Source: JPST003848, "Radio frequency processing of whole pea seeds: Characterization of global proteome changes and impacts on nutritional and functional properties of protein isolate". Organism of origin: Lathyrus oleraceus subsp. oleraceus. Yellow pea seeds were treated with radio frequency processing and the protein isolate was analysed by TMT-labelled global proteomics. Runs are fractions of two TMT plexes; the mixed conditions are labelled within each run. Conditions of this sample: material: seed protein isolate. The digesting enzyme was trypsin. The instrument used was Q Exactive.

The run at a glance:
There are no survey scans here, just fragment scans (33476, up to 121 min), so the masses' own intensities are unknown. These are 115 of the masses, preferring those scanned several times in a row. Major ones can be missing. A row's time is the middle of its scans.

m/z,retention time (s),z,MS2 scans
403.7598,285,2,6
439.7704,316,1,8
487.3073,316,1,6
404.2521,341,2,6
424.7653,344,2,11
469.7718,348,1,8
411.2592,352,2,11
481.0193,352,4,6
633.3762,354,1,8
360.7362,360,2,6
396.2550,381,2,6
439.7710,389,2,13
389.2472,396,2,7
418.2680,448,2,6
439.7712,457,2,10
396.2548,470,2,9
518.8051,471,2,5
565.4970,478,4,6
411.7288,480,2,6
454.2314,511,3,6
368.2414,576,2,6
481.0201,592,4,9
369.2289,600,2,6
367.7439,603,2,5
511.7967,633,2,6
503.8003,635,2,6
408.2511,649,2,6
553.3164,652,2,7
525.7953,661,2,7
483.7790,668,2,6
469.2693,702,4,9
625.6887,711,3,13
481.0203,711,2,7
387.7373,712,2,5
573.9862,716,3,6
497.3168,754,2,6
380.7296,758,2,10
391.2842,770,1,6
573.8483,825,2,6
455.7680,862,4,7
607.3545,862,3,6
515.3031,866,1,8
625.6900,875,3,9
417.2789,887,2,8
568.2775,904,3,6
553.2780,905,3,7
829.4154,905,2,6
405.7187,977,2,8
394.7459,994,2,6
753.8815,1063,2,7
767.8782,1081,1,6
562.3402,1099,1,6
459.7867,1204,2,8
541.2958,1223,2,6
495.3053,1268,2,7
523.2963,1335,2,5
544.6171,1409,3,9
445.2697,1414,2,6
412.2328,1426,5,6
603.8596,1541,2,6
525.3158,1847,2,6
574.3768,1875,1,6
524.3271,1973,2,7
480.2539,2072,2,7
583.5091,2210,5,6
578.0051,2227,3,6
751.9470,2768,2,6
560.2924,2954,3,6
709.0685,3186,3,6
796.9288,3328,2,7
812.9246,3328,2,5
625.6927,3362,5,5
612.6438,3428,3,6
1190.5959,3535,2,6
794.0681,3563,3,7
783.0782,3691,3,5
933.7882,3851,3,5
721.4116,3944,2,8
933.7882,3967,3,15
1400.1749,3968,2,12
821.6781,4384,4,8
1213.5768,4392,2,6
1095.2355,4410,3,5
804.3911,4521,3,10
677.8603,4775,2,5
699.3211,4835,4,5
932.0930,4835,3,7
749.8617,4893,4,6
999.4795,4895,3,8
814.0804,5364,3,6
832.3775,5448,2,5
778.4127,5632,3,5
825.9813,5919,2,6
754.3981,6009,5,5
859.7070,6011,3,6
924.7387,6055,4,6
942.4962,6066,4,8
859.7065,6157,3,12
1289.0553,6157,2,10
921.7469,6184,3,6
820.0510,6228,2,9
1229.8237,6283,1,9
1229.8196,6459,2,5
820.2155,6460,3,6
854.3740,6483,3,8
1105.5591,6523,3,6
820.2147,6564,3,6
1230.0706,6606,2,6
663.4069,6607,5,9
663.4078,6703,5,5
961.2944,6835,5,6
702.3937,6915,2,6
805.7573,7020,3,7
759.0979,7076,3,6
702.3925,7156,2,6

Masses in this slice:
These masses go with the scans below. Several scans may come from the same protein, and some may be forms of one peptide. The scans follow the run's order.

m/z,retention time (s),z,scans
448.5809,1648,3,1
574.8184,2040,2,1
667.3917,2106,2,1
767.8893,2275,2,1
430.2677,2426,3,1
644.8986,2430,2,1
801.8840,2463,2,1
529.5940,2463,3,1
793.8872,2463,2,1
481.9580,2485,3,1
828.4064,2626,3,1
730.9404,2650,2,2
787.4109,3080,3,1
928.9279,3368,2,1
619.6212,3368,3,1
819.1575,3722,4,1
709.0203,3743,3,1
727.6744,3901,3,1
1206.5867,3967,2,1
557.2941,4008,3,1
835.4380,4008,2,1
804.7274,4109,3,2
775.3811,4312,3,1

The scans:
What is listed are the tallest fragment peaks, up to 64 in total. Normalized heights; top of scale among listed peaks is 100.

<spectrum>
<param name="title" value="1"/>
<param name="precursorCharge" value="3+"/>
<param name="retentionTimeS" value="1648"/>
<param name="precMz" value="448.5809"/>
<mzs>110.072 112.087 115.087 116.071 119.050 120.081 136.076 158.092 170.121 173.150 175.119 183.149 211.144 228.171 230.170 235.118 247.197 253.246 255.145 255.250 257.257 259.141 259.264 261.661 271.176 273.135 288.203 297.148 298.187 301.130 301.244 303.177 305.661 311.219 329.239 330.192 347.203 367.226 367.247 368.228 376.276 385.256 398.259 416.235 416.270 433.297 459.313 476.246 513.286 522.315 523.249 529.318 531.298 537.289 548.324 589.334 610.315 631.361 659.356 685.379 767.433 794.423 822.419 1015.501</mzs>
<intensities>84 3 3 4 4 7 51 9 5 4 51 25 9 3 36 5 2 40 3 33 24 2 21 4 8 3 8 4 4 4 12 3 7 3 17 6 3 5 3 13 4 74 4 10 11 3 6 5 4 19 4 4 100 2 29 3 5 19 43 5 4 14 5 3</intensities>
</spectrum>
Match: [TMT6plex]-VSDQYHPIR (prob. 0.99)
Protein: E3 ubiquitin-protein ligase tom1 (KIW84_072506, A0A9D4VMD6)
Annotated peaks: immonium H at 110.072, immonium R-NH3 at 112.087, immonium Y at 136.076, y1-NH3 at 158.092, y1 at 175.119, int PI-CO at 183.149, int PI at 211.144, intact tag at 230.170, int HP at 235.118, y4++ at 261.661, y2-NH3 at 271.176, int YH-CO at 273.135, y2 at 288.203, int YH at 301.130, a1 at 301.244, b1 at 329.239, y3-H2O at 367.247, y3-NH3 at 368.228, y3 at 385.256, b2-H2O at 398.259, b2 at 416.270, b3-H2O at 513.286, y4 at 522.315, b3 at 531.298, a4 at 631.361, b4 at 659.356, y5 at 685.379, a5 at 794.423, b5 at 822.419, y8 at 1015.501
Likely co-fragmented peptide: [TMT6plex]-HQDFIEATR [z=3] - y3 at 347.203, y4 at 476.246, y5 at 589.334, b3 at 610.315

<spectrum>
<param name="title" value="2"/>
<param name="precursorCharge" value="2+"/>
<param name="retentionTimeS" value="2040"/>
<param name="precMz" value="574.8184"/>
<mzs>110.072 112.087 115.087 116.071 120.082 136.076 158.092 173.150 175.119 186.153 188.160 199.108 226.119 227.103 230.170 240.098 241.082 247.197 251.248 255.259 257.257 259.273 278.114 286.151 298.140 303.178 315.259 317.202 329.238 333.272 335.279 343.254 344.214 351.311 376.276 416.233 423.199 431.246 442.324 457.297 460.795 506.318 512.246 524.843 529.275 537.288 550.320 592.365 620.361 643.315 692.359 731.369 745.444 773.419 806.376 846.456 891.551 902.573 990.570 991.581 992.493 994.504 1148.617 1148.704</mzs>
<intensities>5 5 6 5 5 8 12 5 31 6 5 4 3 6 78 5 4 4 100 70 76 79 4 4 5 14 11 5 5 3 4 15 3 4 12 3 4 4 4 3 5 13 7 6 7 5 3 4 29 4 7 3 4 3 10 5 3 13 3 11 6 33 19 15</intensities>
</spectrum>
Match: [TMT6plex]-IYNPEAGR (prob. 0.98)
Protein: Legumin A (LEGA, P02857) (or a close relative)
Annotated peaks: immonium R-NH3 at 112.087, immonium Y at 136.076, y1-NH3 at 158.092, y1 at 175.119, intact tag at 230.170, y3-NH3 at 286.151, int PEA at 298.140, y3 at 303.178, a1 at 315.259, b1 at 343.254, b2 at 506.318, y5-NH3 at 512.246, y5 at 529.275, a3 at 592.365, b3 at 620.361, y6 at 643.315, y7 at 806.376, b5 at 846.456

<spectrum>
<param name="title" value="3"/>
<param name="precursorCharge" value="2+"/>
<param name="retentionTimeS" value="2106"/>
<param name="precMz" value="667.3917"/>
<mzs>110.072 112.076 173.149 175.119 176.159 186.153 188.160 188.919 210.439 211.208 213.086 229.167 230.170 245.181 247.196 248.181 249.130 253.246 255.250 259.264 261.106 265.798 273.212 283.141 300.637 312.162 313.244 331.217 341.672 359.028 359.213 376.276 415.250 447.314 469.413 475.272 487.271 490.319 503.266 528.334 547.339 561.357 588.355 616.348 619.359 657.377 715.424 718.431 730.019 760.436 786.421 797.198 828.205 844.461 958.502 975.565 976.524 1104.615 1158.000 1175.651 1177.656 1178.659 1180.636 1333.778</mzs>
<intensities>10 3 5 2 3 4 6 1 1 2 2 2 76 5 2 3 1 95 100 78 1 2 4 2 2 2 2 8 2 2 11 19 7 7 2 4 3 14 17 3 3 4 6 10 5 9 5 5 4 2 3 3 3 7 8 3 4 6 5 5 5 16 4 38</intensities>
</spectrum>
Match: [TMT6plex]-EGSIVENK[TMT6plex] (prob. 0.99)
Protein: Short-chain dehydrogenase/reductase (KIW84_045182, A0A9D4XKH2)
Annotated peaks: intact tag at 230.170, a1 at 331.217, b1 at 359.213, y1 at 376.276, a3 at 475.272, y2 at 490.319, b3 at 503.266, a4 at 588.355, b4 at 616.348, y3 at 619.359, b5 at 715.424, y4 at 718.431, b6 at 844.461, b7 at 958.502, y7 at 975.565, p at 1333.778

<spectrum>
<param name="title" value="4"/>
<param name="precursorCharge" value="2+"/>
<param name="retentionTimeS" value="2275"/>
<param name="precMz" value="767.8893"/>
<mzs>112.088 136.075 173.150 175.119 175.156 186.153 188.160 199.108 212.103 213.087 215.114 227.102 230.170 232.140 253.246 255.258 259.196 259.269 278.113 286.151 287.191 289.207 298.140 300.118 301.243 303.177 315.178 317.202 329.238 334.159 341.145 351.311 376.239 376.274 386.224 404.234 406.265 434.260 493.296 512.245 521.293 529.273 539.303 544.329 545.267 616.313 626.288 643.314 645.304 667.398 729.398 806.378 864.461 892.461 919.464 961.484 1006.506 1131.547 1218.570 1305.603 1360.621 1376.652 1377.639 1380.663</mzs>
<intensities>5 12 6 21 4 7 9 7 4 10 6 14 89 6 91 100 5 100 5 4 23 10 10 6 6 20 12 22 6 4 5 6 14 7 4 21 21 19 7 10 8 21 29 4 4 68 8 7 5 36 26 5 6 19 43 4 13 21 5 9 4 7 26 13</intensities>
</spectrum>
Against scan 2, the neutral mass is about 386.14 Da heavier. Recurring here: that scan's y1, y3, y5, y6 and y7. Moved by the same mass: that scan's b1 to 729.398 (b5 here), b2 to 892.461 (b6 here), b3 to 1006.506 (b7 here).
Match: [TMT6plex]-SSPDIYNPEAGR (prob. 0.99)
Protein: Legumin A (LEGA, P02857) (or a close relative)
Annotated peaks: immonium R-NH3 at 112.088, immonium Y at 136.075, y1 at 175.119, y2-NH3 at 215.114, intact tag at 230.170, y2 at 232.140, y3-NH3 at 286.151, a1 at 289.207, int PEA at 298.140, int SPD at 300.118, y3 at 303.177, b1 at 317.202, int NPE at 341.145, a2 at 376.239, b2-H2O at 386.224, b2 at 404.234, y5-NH3 at 512.245, y5 at 529.273, b4 at 616.313, y6-NH3 at 626.288, y6 at 643.314, b5 at 729.398, y7 at 806.378, a6 at 864.461, b6 at 892.461, y8 at 919.464, b7 at 1006.506, y10 at 1131.547, y11 at 1218.570

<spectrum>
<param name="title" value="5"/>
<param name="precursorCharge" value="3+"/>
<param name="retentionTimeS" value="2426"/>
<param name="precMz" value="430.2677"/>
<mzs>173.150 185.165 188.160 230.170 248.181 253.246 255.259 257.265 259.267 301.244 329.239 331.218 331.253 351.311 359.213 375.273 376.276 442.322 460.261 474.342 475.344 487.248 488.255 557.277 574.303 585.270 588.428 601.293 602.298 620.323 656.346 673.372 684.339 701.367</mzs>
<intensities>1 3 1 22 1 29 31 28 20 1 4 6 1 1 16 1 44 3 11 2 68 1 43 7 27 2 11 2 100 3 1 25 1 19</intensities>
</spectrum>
Match: [TMT6plex]-EDQVLVK[TMT6plex] (prob. 0.95)
Protein: Enoyl reductase (ER) domain-containing protein (KIW84_043701, A0A9D4XEI3)
Annotated peaks: intact tag at 230.170, a1 at 331.218, b1 at 359.213, y1 at 376.276, y2 at 475.344, a3 at 574.303, b3-NH3 at 585.270, y3 at 588.428, b3 at 602.298, a4 at 673.372, b4-NH3 at 684.339, b4 at 701.367

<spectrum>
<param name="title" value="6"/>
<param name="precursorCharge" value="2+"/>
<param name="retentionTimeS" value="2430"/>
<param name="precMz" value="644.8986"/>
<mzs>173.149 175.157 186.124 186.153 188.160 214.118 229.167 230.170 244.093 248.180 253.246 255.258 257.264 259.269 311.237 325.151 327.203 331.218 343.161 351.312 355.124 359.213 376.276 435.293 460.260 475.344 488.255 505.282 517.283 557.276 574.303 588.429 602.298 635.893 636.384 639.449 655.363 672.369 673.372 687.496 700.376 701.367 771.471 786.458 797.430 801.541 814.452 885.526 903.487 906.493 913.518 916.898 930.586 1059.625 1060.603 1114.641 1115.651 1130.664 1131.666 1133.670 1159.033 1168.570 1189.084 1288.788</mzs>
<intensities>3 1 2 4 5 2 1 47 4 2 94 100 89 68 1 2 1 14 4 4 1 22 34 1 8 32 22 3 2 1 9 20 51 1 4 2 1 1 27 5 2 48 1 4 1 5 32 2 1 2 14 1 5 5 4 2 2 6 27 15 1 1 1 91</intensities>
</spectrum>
The same neutral mass as scan 5, at another charge and at about the same time. The peaks in common include scan 5's b1, b3, b4, y1, y2 and y3.
Match: [TMT6plex]-EDQVLVK[TMT6plex] (prob. 0.95)
Protein: Enoyl reductase (ER) domain-containing protein (KIW84_043701, A0A9D4XEI3)
Annotated peaks: intact tag at 230.170, a1 at 331.218, int DQV at 343.161, b1 at 359.213, y1 at 376.276, y2 at 475.344, a3 at 574.303, y3 at 588.429, b3 at 602.298, p-H2O++ at 635.893, p-NH3++ at 636.384, a4 at 673.372, y4 at 687.496, b4 at 701.367, a5 at 786.458, b5-NH3 at 797.430, b5 at 814.452, a6 at 885.526, b6 at 913.518, y6 at 930.586, p at 1288.788

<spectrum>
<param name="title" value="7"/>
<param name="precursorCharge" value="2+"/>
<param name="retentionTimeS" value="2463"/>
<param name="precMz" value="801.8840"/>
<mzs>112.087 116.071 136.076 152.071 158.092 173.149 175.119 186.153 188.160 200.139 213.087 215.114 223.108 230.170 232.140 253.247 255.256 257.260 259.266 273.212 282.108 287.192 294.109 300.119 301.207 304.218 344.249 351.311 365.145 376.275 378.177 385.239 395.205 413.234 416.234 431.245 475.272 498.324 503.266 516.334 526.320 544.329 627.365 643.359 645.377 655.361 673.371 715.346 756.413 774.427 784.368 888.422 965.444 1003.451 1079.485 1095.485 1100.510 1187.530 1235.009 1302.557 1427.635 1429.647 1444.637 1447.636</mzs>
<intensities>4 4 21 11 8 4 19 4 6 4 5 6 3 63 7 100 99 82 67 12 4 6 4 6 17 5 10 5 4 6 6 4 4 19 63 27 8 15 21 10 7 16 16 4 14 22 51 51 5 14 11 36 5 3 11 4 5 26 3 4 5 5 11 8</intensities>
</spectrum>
Match: no confident match

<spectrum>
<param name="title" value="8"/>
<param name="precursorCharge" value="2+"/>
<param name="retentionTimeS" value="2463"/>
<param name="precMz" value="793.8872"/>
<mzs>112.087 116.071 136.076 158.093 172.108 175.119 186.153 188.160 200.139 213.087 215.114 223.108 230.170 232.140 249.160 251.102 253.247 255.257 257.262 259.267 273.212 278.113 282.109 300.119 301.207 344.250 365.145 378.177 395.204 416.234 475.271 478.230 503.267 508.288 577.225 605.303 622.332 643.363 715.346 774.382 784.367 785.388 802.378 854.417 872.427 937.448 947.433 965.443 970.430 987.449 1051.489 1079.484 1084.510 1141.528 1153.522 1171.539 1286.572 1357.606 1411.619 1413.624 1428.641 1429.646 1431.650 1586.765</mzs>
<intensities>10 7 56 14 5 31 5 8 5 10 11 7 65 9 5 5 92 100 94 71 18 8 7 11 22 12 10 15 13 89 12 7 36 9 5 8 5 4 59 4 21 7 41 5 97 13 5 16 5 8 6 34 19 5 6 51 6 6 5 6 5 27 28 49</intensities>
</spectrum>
Match: [TMT6plex]-ADSPDSYNLYGR (prob. 0.99)
Protein: Cupin type-1 domain-containing protein (KIW84_076090, A0A9D4VX01)
Annotated peaks: immonium R-NH3 at 112.087, immonium Y at 136.076, y1-NH3 at 158.093, y1 at 175.119, int PD at 213.087, y2-NH3 at 215.114, int SY-CO at 223.108, intact tag at 230.170, y2 at 232.140, int SY at 251.102, a1 at 273.212, int YN at 278.113, int DSP-H2O at 282.109, int DSP at 300.119, b1 at 301.207, int SYN at 365.145, y3-NH3 at 378.177, y3 at 395.204, b2 at 416.234, a3 at 475.271, int SYNL at 478.230, b3 at 503.267, y4 at 508.288, int PDSYN at 577.225, y5-NH3 at 605.303, y5 at 622.332, b5 at 715.346, a6 at 774.382, b6-H2O at 784.367, y6 at 785.388, b6 at 802.378, y7-H2O at 854.417, y7 at 872.427, a7 at 937.448, b7-H2O at 947.433, b7 at 965.443, y8-NH3 at 970.430, y8 at 987.449, a8 at 1051.489, b8 at 1079.484, y9 at 1084.510, y10-H2O at 1153.522, y10 at 1171.539, y11 at 1286.572, p at 1586.765

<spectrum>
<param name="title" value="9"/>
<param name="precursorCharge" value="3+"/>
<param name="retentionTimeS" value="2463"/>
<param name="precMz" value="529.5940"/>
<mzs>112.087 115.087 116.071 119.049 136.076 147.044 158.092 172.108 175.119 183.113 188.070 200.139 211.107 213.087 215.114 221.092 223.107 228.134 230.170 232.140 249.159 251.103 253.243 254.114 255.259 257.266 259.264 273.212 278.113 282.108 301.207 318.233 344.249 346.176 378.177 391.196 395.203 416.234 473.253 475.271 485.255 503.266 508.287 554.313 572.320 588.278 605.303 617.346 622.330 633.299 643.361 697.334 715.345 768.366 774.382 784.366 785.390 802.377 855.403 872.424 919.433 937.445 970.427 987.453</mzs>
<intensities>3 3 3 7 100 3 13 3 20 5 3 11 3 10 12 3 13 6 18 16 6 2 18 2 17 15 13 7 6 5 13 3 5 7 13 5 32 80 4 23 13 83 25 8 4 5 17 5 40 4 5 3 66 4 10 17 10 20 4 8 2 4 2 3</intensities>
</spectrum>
Same neutral mass as scan 8, in a different charge state and at about the same time. Shared peaks include scan 8's y1, y2, y3, y4, y5, y6, y7 and y8.
Match: [TMT6plex]-ADSPDSYNLYGR (prob. 0.99)
Protein: Cupin type-1 domain-containing protein (KIW84_076090, A0A9D4VX01)
Annotated peaks: immonium R-NH3 at 112.087, immonium Y at 136.076, y1-NH3 at 158.092, y1 at 175.119, int NL-CO at 200.139, int PD at 213.087, y2-NH3 at 215.114, int YG at 221.092, int SY-CO at 223.107, int NL at 228.134, intact tag at 230.170, y2 at 232.140, int SY at 251.103, a1 at 273.212, int YN at 278.113, b1 at 301.207, y3-NH3 at 378.177, int YNL at 391.196, y3 at 395.203, b2 at 416.234, a3 at 475.271, b3-H2O at 485.255, b3 at 503.266, y4 at 508.287, y5-NH3 at 605.303, y5 at 622.330, b5-H2O at 697.334, b5 at 715.345, y6-NH3 at 768.366, a6 at 774.382, b6-H2O at 784.366, y6 at 785.390, b6 at 802.377, y7-NH3 at 855.403, y7 at 872.424, y8-NH3 at 970.427, y8 at 987.453

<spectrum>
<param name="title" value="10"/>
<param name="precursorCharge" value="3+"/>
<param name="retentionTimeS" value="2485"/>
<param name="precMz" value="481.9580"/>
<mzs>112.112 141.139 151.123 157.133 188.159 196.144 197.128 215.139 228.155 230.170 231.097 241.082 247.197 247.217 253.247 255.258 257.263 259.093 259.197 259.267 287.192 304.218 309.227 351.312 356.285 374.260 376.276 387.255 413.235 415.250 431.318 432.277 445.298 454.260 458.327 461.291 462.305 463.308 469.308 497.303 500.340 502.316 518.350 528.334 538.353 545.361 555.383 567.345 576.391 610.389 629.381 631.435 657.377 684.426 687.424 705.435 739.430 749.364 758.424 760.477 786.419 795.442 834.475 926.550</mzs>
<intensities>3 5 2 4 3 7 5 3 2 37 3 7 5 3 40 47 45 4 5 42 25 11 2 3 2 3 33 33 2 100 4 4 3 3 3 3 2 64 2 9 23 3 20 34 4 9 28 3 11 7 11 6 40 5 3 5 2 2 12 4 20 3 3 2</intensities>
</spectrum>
Match: [TMT6plex]-RQ[Ammonia-loss]LEELSK[TMT6plex] (prob. 0.70)
Protein: Vicilin, 14 kDa component (P02856), if the peptide is right
Annotated peaks: intact tag at 230.170, y1 at 376.276, y2-H2O at 445.298, y2 at 463.308, a2 at 469.308, b2 at 497.303, y3 at 576.391, b3 at 610.389, y4-H2O at 687.424, y4 at 705.435, b4 at 739.430, y5 at 834.475

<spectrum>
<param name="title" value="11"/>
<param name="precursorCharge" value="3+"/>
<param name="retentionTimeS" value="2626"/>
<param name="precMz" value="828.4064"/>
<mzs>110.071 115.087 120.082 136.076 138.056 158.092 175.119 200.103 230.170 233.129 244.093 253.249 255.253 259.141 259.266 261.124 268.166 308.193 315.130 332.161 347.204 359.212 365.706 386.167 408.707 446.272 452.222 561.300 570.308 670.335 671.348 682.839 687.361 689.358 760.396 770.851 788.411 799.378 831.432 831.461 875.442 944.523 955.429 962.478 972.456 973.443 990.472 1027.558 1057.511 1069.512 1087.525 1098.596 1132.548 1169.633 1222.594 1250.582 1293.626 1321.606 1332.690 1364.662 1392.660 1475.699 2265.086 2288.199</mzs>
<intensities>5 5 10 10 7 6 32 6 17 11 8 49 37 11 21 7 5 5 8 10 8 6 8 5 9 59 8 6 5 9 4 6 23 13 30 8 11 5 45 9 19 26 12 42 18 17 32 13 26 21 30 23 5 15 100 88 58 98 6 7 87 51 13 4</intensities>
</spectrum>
Match: [TMT6plex]-ADRDESSPYAAM[Oxidation]LAAQDVATR (prob. 0.99)
Protein: 40S ribosomal protein S14 (KIW84_015069, A0A9D5H085)
Annotated peaks: immonium Y at 136.076, y1-NH3 at 158.092, y1 at 175.119, int AQ at 200.103, intact tag at 230.170, int PY-CO at 233.129, int QD at 244.093, y2-NH3 at 259.141, int PY at 261.124, int AQD at 315.130, int PYA at 332.161, y3 at 347.204, int AAQD at 386.167, b5++ at 408.707, y4 at 446.272, b6++ at 452.222, y5 at 561.300, b4-NH3 at 670.335, y6-H2O at 671.348, b4 at 687.361, y6 at 689.358, y7 at 760.396, b5-NH3 at 799.378, y8 at 831.432, y9 at 944.523, a7 at 962.478, b7-H2O at 972.456, b7-NH3 at 973.443, b7 at 990.472, y10-CH4SO at 1027.558, b8-H2O at 1069.512, b8 at 1087.525, y11-CH4SO at 1098.596, y12-CH4SO at 1169.633, a9 at 1222.594, b9 at 1250.582, y13-CH4SO at 1332.690, a11 at 1364.662, b11 at 1392.660, b12-CH4SO at 1475.699

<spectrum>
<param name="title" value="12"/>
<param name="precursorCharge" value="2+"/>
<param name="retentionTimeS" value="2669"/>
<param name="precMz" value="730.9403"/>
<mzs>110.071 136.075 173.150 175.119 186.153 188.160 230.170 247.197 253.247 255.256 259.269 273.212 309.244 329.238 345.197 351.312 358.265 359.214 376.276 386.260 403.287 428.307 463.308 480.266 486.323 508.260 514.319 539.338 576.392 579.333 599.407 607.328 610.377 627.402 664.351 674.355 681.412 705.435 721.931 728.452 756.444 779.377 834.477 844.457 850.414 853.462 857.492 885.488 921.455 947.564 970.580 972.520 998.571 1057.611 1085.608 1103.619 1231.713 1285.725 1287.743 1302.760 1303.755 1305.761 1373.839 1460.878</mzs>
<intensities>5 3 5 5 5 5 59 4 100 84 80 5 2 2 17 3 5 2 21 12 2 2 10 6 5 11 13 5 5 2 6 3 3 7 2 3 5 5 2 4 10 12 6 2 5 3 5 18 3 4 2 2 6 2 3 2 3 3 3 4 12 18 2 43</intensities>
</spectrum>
Match: [TMT6plex]-RQLEELSK[TMT6plex] (prob. 0.90)
Protein: Vicilin, 14 kDa component (P02856)
Annotated peaks: intact tag at 230.170, y1-H2O at 358.265, y1 at 376.276, y2 at 463.308, y3 at 576.392, b3-NH3 at 610.377, b3 at 627.402, y4 at 705.435, p-H2O++ at 721.931, b4 at 756.444, y5 at 834.477, b5 at 885.488, y6 at 947.564, b6 at 998.571, y7-H2O at 1057.611, b7 at 1085.608, p at 1460.878

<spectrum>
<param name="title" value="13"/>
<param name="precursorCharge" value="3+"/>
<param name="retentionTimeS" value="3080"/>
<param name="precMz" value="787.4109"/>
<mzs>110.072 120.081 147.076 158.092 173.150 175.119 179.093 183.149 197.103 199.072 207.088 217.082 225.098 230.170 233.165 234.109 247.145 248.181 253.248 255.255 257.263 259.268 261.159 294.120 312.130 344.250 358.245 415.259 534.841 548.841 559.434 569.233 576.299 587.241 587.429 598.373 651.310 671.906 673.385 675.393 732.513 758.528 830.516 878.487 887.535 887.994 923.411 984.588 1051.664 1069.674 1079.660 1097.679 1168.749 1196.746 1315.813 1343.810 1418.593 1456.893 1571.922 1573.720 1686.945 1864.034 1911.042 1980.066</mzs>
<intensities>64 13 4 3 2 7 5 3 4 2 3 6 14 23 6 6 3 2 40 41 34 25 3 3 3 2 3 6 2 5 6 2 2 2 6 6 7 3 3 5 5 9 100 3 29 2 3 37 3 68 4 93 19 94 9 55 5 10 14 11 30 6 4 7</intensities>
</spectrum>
Match: [TMT6plex]-K[TMT6plex]QDGPIVFIDDSHSESQ (prob. 0.99)
Protein: Cupin type-1 domain-containing protein (KIW84_076090, A0A9D4VX01)
Annotated peaks: immonium H at 110.072, immonium F at 120.081, y1 at 147.076, int SH-CO at 197.103, int SH-H2O at 207.088, y2-NH3 at 217.082, int SH at 225.098, intact tag at 230.170, int FI-CO at 233.165, y2 at 234.109, int VF at 247.145, int FI at 261.159, int SHS-H2O at 294.120, int SHS at 312.130, b2++ at 358.245, a1 at 559.434, y5-H2O at 569.233, y5 at 587.241, b1 at 587.429, b3 at 830.516, b12-H2O++ at 878.487, b4 at 887.535, b5 at 984.588, a6 at 1069.674, b6-H2O at 1079.660, b6 at 1097.679, a7 at 1168.749, b7 at 1196.746, a8 at 1315.813, b8 at 1343.810, b9 at 1456.893, b10 at 1571.922, b11 at 1686.945, b13 at 1911.042, b14-H2O at 1980.066

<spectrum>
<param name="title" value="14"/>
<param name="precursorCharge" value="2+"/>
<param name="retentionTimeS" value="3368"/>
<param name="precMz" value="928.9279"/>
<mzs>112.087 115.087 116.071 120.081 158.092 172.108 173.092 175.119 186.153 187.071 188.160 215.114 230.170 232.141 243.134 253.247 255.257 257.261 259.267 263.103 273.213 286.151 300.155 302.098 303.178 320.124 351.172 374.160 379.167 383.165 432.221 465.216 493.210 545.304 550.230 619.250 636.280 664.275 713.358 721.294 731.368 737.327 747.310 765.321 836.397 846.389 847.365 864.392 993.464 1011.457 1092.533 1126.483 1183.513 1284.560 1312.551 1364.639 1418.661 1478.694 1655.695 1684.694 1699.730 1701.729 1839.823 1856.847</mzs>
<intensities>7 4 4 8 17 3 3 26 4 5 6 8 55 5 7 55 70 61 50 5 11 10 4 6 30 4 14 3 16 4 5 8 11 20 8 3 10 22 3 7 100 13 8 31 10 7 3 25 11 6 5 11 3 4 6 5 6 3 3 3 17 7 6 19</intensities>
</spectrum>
Match: [+229.1629]-C[+45.9877]NGNTVFDGELEAGR (prob. 0.90)
Protein: Legumin A (LEGA, P02857) (or a close relative)
Annotated peaks: immonium R-NH3 at 112.087, immonium F at 120.081, y1-NH3 at 158.092, y1 at 175.119, int GE at 187.071, y2-NH3 at 215.114, intact tag at 230.170, y2 at 232.141, int EL at 243.134, int FD at 263.103, y3-NH3 at 286.151, int GEL at 300.155, int DGE at 302.098, y3 at 303.178, int FDG at 320.124, a1 at 351.172, b1 at 379.167, y4 at 432.221, a2 at 465.216, b2 at 493.210, y5 at 545.304, b3 at 550.230, a4 at 636.280, b4 at 664.275, y7-H2O at 713.358, y7 at 731.368, a5 at 737.327, b5-H2O at 747.310, b5 at 765.321, a6 at 836.397, y8 at 846.389, b6-NH3 at 847.365, b6 at 864.392, y9 at 993.464, b7 at 1011.457, y10 at 1092.533, b8 at 1126.483, b9 at 1183.513, a10 at 1284.560, b10 at 1312.551, y13 at 1364.639, y14 at 1478.694, p at 1856.847

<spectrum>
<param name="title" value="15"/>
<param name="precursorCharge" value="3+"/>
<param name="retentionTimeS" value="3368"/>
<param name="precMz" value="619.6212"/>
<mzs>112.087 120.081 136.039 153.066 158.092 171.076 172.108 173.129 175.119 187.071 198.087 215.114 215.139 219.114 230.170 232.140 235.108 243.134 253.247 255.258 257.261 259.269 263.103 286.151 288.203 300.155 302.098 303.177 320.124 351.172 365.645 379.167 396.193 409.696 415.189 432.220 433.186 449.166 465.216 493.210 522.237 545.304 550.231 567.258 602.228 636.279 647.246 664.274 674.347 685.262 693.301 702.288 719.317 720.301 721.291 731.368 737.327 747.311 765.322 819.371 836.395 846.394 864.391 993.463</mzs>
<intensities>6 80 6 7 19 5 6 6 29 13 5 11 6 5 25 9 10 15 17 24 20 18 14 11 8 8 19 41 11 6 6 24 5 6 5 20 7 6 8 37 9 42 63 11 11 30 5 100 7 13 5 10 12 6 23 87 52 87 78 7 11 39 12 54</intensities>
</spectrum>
The same neutral mass as scan 14, at another charge and at about the same time. Shared peaks include scan 14's y1, y2, y3, y4, y5, y7, y8 and y9.
Match: [+229.1629]-C[+45.9877]NGNTVFDGELEAGR (prob. 0.90)
Protein: Legumin A (LEGA, P02857) (or a close relative)
Annotated peaks: immonium R-NH3 at 112.087, immonium F at 120.081, y1-NH3 at 158.092, y1 at 175.119, int GE at 187.071, y2-NH3 at 215.114, int EL-CO at 215.139, intact tag at 230.170, y2 at 232.140, int FD-CO at 235.108, int EL at 243.134, int FD at 263.103, y3-NH3 at 286.151, int GEL at 300.155, int DGE at 302.098, y3 at 303.177, int FDG at 320.124, a1 at 351.172, b1 at 379.167, y4 at 432.220, int FDGE at 449.166, a2 at 465.216, b2 at 493.210, a3 at 522.237, y5 at 545.304, b3 at 550.231, a4 at 636.279, b4-NH3 at 647.246, b4 at 664.274, y6 at 674.347, y7 at 731.368, a5 at 737.327, b5-H2O at 747.311, b5 at 765.322, a6 at 836.395, y8 at 846.394, b6 at 864.391, y9 at 993.463

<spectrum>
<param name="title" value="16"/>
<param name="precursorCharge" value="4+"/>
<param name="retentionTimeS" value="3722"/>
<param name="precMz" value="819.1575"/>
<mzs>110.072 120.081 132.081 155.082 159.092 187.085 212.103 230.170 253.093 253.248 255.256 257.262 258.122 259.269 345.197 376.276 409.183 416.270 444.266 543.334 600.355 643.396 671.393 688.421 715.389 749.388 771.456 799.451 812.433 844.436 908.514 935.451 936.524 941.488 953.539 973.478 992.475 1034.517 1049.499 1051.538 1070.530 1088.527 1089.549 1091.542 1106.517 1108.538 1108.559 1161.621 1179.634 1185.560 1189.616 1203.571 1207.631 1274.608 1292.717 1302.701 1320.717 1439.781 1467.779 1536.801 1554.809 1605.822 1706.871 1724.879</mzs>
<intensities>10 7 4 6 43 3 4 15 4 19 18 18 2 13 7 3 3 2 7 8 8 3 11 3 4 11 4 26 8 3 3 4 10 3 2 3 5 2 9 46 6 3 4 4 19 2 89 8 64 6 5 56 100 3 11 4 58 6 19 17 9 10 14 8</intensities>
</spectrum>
Match: [TMT6plex]-DVVGAQHDGVIFSSTWAAPGGGGEK[TMT6plex]EED (prob. 0.99)
Protein: Cupin type-1 domain-containing protein (KIW84_076090, A0A9D4VX01)
Annotated peaks: immonium H at 110.072, immonium F at 120.081, int PG at 155.082, immonium W at 159.092, int PGG at 212.103, intact tag at 230.170, int HD at 253.093, int WA at 258.122, b1 at 345.197, int HDGV at 409.183, a2 at 416.270, b2 at 444.266, b3 at 543.334, b4 at 600.355, a5 at 643.396, b5 at 671.393, y4 at 749.388, a6 at 771.456, b6 at 799.451, y6 at 935.451, y7 at 992.475, b8-NH3 at 1034.517, y8 at 1049.499, b8 at 1051.538, b9-NH3 at 1091.542, y9 at 1106.517, b9 at 1108.559, a10 at 1179.634, y10-H2O at 1185.560, b10-H2O at 1189.616, y10 at 1203.571, b10 at 1207.631, y11 at 1274.608, a11 at 1292.717, b11-H2O at 1302.701, b11 at 1320.717, a12 at 1439.781, b12 at 1467.779, b13-H2O at 1536.801, b13 at 1554.809, b15-H2O at 1724.879

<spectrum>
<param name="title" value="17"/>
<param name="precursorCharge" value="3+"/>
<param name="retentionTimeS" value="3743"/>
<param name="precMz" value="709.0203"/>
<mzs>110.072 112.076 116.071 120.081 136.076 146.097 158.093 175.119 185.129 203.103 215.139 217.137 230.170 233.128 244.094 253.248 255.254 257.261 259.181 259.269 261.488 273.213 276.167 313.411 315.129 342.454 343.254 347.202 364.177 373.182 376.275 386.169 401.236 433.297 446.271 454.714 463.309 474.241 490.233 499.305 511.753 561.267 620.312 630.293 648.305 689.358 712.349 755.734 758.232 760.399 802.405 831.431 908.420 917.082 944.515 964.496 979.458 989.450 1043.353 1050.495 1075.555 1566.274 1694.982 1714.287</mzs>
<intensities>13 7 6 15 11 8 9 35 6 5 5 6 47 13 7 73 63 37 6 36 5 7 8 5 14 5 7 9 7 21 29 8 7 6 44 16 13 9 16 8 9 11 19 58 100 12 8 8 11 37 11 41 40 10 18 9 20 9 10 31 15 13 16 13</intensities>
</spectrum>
Against scan 11, the neutral mass is about 358.16 Da lighter. Shared peaks include scan 11's y1, y3, y4, y6, y7, y8 and y9.
Match: [TMT6plex]-DESSPYAAMLAAQDVATR (prob. 0.99)
Protein: 40S ribosomal protein S14 (KIW84_015069, A0A9D5H085)
Annotated peaks: immonium Y at 136.076, y1-NH3 at 158.093, y1 at 175.119, int LA at 185.129, intact tag at 230.170, int QD at 244.094, y2 at 276.167, int AQD at 315.129, y3 at 347.202, int AAQD at 386.169, y4 at 446.271, b2 at 474.241, b3 at 561.267, a4 at 620.312, b4-H2O at 630.293, b4 at 648.305, y6 at 689.358, y7 at 760.399, y8 at 831.431, b6 at 908.420, y9 at 944.515, b7 at 979.458, b8 at 1050.495, y10 at 1075.555

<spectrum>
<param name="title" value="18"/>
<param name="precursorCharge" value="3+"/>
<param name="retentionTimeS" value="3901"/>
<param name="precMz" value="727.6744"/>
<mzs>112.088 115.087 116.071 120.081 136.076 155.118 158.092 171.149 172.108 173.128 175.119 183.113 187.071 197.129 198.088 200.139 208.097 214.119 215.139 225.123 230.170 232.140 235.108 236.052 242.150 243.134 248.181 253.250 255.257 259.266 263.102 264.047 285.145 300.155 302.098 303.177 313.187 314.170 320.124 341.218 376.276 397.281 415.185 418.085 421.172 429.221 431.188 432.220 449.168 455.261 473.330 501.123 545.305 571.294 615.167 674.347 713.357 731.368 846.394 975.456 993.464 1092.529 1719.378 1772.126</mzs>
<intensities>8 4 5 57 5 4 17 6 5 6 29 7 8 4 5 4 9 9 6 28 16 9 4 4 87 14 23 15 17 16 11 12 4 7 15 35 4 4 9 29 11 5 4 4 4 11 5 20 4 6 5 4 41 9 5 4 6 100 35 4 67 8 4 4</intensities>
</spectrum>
Compared with scan 15, this peptide measures about 324.16 Da heavier. Recurring here: that scan's y2, y3, y4, y5, y6, y7, y8 and y9.
Match: LQVVNC[+45.9877]NGNTVFDGELEAGR (prob. 0.90)
Protein: Legumin A (LEGA, P02857) (or a close relative)
Annotated peaks: immonium R-NH3 at 112.088, immonium F at 120.081, y1-NH3 at 158.092, y1 at 175.119, int GE at 187.071, int VN at 214.119, int EL-CO at 215.139, b2-NH3 at 225.123, y2 at 232.140, int FD-CO at 235.108, int NC[+45.9877]-CO at 236.052, b2 at 242.150, int EL at 243.134, int FD at 263.102, int NC[+45.9877] at 264.047, int GEL at 300.155, int DGE at 302.098, y3 at 303.177, int VVN at 313.187, int LEA at 314.170, int FDG at 320.124, b3 at 341.218, y8-NH3++ at 415.185, y4 at 432.220, int FDGE at 449.168, y5 at 545.305, y6 at 674.347, y7-H2O at 713.357, y7 at 731.368, y8 at 846.394, y9-H2O at 975.456, y9 at 993.464, y10 at 1092.529

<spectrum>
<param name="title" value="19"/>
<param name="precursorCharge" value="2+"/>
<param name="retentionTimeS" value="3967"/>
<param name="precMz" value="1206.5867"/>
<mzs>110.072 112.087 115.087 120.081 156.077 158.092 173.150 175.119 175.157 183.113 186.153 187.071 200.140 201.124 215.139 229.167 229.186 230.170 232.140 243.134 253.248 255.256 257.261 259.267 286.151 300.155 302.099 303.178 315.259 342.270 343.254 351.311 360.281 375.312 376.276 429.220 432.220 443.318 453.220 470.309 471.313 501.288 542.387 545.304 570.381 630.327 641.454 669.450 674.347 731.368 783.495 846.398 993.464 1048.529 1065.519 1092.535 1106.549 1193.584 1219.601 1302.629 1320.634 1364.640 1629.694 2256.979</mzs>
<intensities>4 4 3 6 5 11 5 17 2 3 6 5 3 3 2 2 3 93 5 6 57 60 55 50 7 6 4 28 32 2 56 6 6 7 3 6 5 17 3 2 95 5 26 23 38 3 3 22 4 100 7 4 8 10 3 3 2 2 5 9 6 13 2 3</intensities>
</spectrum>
Match: [+229.1629]-LQVVNC[+47.9847]NGNTVFDGELEAGR (prob. 0.40)
Protein: Legumin A (LEGA, P02857) (or a close relative), if the peptide is right
Annotated peaks: immonium R-NH3 at 112.087, immonium F at 120.081, y1-NH3 at 158.092, y1 at 175.119, int TV-H2O at 183.113, int GE at 187.071, int TV at 201.124, int EL-CO at 215.139, intact tag at 230.170, y2 at 232.140, int EL at 243.134, y3-NH3 at 286.151, int GEL at 300.155, int DGE at 302.099, y3 at 303.178, a1 at 315.259, b1 at 343.254, y4 at 432.220, a2 at 443.318, b2 at 471.313, a3 at 542.387, y5 at 545.304, b3 at 570.381, a4 at 641.454, b4 at 669.450, y6 at 674.347, y7 at 731.368, b5 at 783.495, y8 at 846.398, y9 at 993.464, b7 at 1048.529, y10 at 1092.535, y11 at 1193.584, b9 at 1219.601, b10-H2O at 1302.629, b10 at 1320.634, y13 at 1364.640, y15 at 1629.694

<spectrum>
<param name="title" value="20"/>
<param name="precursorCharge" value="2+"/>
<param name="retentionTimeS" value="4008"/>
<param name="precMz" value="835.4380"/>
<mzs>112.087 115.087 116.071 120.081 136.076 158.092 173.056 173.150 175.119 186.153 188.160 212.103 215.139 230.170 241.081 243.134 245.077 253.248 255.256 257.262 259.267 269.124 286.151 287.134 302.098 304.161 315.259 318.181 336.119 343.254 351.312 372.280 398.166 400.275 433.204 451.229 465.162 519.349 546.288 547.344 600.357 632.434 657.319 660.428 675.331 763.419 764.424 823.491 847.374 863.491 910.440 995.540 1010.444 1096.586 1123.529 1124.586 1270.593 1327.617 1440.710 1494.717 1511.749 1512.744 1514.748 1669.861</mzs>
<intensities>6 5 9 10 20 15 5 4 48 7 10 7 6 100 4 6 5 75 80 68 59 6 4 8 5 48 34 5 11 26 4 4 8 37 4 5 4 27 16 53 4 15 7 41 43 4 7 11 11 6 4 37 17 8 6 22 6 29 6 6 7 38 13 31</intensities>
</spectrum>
Match: [TMT6plex]-LGFIYGDELEER (prob. 0.99)
Protein: Cupin type-1 domain-containing protein (KIW84_076090, A0A9D4VX01)
Annotated peaks: immonium R-NH3 at 112.087, immonium F at 120.081, immonium Y at 136.076, y1-NH3 at 158.092, int GD at 173.056, y1 at 175.119, int EL-CO at 215.139, intact tag at 230.170, int EL at 243.134, int DE at 245.077, y2-H2O at 286.151, y2-NH3 at 287.134, int GDE at 302.098, y2 at 304.161, a1 at 315.259, int GFI at 318.181, int YGD at 336.119, b1 at 343.254, a2 at 372.280, b2 at 400.275, y3 at 433.204, int YGDE at 465.162, a3 at 519.349, y4 at 546.288, b3 at 547.344, a4 at 632.434, y5-H2O at 657.319, b4 at 660.428, y5 at 675.331, b5 at 823.491, y7 at 847.374, b7 at 995.540, y8 at 1010.444, a8 at 1096.586, y9 at 1123.529, b8 at 1124.586, y10 at 1270.593, y11 at 1327.617, p at 1669.861

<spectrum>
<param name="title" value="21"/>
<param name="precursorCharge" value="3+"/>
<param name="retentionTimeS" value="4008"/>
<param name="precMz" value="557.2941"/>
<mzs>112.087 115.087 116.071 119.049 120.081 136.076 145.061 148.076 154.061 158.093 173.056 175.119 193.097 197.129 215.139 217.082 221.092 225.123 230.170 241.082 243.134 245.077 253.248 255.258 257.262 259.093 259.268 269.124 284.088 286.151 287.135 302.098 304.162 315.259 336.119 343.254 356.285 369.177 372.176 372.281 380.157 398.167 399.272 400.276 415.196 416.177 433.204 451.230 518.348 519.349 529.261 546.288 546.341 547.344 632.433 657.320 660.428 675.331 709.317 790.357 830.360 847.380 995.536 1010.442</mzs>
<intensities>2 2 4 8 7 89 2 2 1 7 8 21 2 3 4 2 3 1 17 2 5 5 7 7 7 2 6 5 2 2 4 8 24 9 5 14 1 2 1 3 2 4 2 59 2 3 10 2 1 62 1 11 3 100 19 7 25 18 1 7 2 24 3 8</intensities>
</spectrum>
The same neutral mass as scan 20, in a different charge state and at about the same time. The peaks in common include that scan's b7, y1, y2, y3, y4, y5, y7 and y8.
Match: [TMT6plex]-LGFIYGDELEER (prob. 0.99)
Protein: Cupin type-1 domain-containing protein (KIW84_076090, A0A9D4VX01)
Annotated peaks: immonium R-NH3 at 112.087, immonium F at 120.081, immonium Y at 136.076, int GD-CO at 145.061, y1-NH3 at 158.093, int GD at 173.056, y1 at 175.119, int YG-CO at 193.097, int EL-CO at 215.139, int DE-CO at 217.082, int YG at 221.092, int EL-H2O at 225.123, intact tag at 230.170, int EE-H2O at 241.082, int EL at 243.134, int DE at 245.077, int EE at 259.093, int GDE-H2O at 284.088, y2-H2O at 286.151, y2-NH3 at 287.135, int GDE at 302.098, y2 at 304.162, a1 at 315.259, int YGD at 336.119, b1 at 343.254, int ELE at 372.176, a2 at 372.281, b2 at 400.276, y3-H2O at 415.196, y3-NH3 at 416.177, y3 at 433.204, a3 at 519.349, y4-NH3 at 529.261, y4 at 546.288, b3 at 547.344, a4 at 632.433, y5-H2O at 657.320, b4 at 660.428, y5 at 675.331, y6 at 790.357, y7-NH3 at 830.360, y7 at 847.380, b7 at 995.536, y8 at 1010.442

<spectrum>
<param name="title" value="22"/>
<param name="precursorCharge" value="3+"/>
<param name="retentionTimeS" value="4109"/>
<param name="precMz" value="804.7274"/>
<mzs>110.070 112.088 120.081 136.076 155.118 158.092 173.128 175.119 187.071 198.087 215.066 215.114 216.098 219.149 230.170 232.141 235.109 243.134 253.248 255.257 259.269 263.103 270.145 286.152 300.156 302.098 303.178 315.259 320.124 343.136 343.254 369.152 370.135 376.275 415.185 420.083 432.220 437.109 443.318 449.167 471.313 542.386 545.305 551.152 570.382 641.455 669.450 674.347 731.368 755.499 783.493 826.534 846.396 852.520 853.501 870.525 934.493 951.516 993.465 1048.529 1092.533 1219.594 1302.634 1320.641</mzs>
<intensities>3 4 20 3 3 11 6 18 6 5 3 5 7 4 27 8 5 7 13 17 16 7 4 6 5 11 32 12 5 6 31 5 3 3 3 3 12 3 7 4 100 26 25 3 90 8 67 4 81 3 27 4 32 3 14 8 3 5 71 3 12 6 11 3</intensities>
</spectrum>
Match: [+229.1629]-LQVVNC[+47.9847]NGNTVFDGELEAGR (prob. 0.40)
Protein: Legumin A (LEGA, P02857) (or a close relative), if the peptide is right
Annotated peaks: immonium R-NH3 at 112.088, immonium F at 120.081, y1-NH3 at 158.092, y1 at 175.119, int GE at 187.071, int NT-H2O at 198.087, y2-NH3 at 215.114, int NT at 216.098, intact tag at 230.170, y2 at 232.141, int FD-CO at 235.109, int EL at 243.134, int FD at 263.103, y3-NH3 at 286.152, int GEL at 300.156, int DGE at 302.098, y3 at 303.178, a1 at 315.259, int FDG at 320.124, b1 at 343.254, int DGEL at 415.185, y4 at 432.220, int NC[+47.9847]NG at 437.109, a2 at 443.318, int FDGE at 449.167, b2 at 471.313, a3 at 542.386, y5 at 545.305, b3 at 570.382, a4 at 641.455, b4 at 669.450, y6 at 674.347, y7 at 731.368, a5 at 755.499, b5 at 783.493, y8 at 846.396, b6 at 934.493, y9 at 993.465, b7 at 1048.529, y10 at 1092.533, b9 at 1219.594, b10-H2O at 1302.634, b10 at 1320.641

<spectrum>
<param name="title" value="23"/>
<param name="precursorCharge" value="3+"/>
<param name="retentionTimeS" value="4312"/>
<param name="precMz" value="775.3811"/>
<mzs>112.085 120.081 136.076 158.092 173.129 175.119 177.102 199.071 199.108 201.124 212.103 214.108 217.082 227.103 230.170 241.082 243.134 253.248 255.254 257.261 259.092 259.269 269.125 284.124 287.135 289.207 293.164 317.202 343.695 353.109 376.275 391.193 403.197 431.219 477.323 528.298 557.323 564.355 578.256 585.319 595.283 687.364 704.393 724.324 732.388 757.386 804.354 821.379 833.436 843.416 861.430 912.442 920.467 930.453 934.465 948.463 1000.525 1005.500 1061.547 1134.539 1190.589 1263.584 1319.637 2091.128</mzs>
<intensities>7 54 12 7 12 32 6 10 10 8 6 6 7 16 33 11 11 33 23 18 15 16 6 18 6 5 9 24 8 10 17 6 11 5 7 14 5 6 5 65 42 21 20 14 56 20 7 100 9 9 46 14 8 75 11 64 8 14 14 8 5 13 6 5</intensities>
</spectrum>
Match: [TMT6plex]-SPNGFESIEEALPEGFSER (prob. 0.99)
Protein: Uncharacterized protein (KIW84_057044, A0A9D4X273)
Annotated peaks: immonium F at 120.081, y1-NH3 at 158.092, int SI-CO at 173.129, y1 at 175.119, int ES-H2O at 199.071, int PE-CO at 199.108, int SI at 201.124, int PN at 212.103, int ES at 217.082, int PE at 227.103, intact tag at 230.170, int EE-H2O at 241.082, int IE at 243.134, int EE at 259.092, int PNG at 269.125, int PEG at 284.124, y2-NH3 at 287.135, a1 at 289.207, b1 at 317.202, y3 at 391.193, b3 at 528.298, a4 at 557.323, y5-NH3 at 578.256, b4 at 585.319, y5 at 595.283, a5 at 704.393, y6 at 724.324, b5 at 732.388, y7-NH3 at 804.354, y7 at 821.379, a6 at 833.436, b6-H2O at 843.416, b6 at 861.430, a7 at 920.467, b7-H2O at 930.453, y8 at 934.465, b7 at 948.463, y9 at 1005.500, b8 at 1061.547, y10 at 1134.539, b9 at 1190.589, y11 at 1263.584, b10 at 1319.637

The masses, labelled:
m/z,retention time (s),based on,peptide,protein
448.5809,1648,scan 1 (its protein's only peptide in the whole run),[TMT6plex]-VSDQYHPIR,E3 ubiquitin-protein ligase tom1 (A0A9D4VMD6) (rests on one peptide)
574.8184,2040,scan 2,[TMT6plex]-IYNPEAGR,LEGA (or a close relative)
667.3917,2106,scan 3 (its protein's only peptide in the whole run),[TMT6plex]-EGSIVENK[TMT6plex],Short-chain dehydrogenase/reductase (A0A9D4XKH2) (rests on one peptide)
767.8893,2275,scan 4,[TMT6plex]-SSPDIYNPEAGR,LEGA (or a close relative)
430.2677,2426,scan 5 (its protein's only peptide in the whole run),[TMT6plex]-EDQVLVK[TMT6plex],Enoyl reductase (ER) domain-containing protein (A0A9D4XEI3) (rests on one peptide)
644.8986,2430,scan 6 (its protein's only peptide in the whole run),[TMT6plex]-EDQVLVK[TMT6plex],Enoyl reductase (ER) domain-containing protein (A0A9D4XEI3) (rests on one peptide)
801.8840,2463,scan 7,unknown,-
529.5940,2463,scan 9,[TMT6plex]-ADSPDSYNLYGR,Cupin type-1 domain-containing protein (A0A9D4VX01)
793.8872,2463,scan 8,[TMT6plex]-ADSPDSYNLYGR,Cupin type-1 domain-containing protein (A0A9D4VX01)
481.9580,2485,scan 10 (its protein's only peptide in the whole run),[TMT6plex]-RQ[Ammonia-loss]LEELSK[TMT6plex] (uncertain),"Vicilin, 14 kDa component (P02856), if the peptide is right (rests on one peptide)"
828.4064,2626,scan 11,[TMT6plex]-ADRDESSPYAAM[Oxidation]LAAQDVATR,40S ribosomal protein S14 (A0A9D5H085)
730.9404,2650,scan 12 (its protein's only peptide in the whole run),[TMT6plex]-RQLEELSK[TMT6plex],"Vicilin, 14 kDa component (P02856) (rests on one peptide)"
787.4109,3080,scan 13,[TMT6plex]-K[TMT6plex]QDGPIVFIDDSHSESQ,Cupin type-1 domain-containing protein (A0A9D4VX01)
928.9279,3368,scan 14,[+229.1629]-C[+45.9877]NGNTVFDGELEAGR,LEGA (or a close relative)
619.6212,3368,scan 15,[+229.1629]-C[+45.9877]NGNTVFDGELEAGR,LEGA (or a close relative)
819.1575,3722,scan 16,[TMT6plex]-DVVGAQHDGVIFSSTWAAPGGGGEK[TMT6plex]EED,Cupin type-1 domain-containing protein (A0A9D4VX01)
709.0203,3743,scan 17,[TMT6plex]-DESSPYAAMLAAQDVATR,40S ribosomal protein S14 (A0A9D5H085)
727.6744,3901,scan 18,LQVVNC[+45.9877]NGNTVFDGELEAGR,LEGA (or a close relative)
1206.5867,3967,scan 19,[+229.1629]-LQVVNC[+47.9847]NGNTVFDGELEAGR (only a guess),"LEGA (or a close relative), if the peptide is right"
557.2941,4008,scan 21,[TMT6plex]-LGFIYGDELEER,Cupin type-1 domain-containing protein (A0A9D4VX01)
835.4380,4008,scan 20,[TMT6plex]-LGFIYGDELEER,Cupin type-1 domain-containing protein (A0A9D4VX01)
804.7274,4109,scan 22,[+229.1629]-LQVVNC[+47.9847]NGNTVFDGELEAGR (only a guess),"LEGA (or a close relative), if the peptide is right"
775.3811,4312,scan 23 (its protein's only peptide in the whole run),[TMT6plex]-SPNGFESIEEALPEGFSER,Uncharacterized protein (A0A9D4X273) (rests on one peptide)

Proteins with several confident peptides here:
- Scans 2, 4, 14, 15 and 18: 4 peptides of Legumin A (LEGA, P02857). These scans cover residues 351-362 and 413-432 of its 517 residues. Each could also come from a close relative. Scans 19 and 22 may belong here too.
- Scans 8, 9, 13, 16, 20 and 21: 4 peptides of Cupin type-1 domain-containing protein (KIW84_076090, A0A9D4VX01). These scans cover residues 74-85, 172-188, 246-257 and 402-429 of its 454 residues.
- Scans 11 and 17: 2 peptides of 40S ribosomal protein S14 (KIW84_015069, A0A9D5H085). These scans cover residues 90-110 of its 177 residues.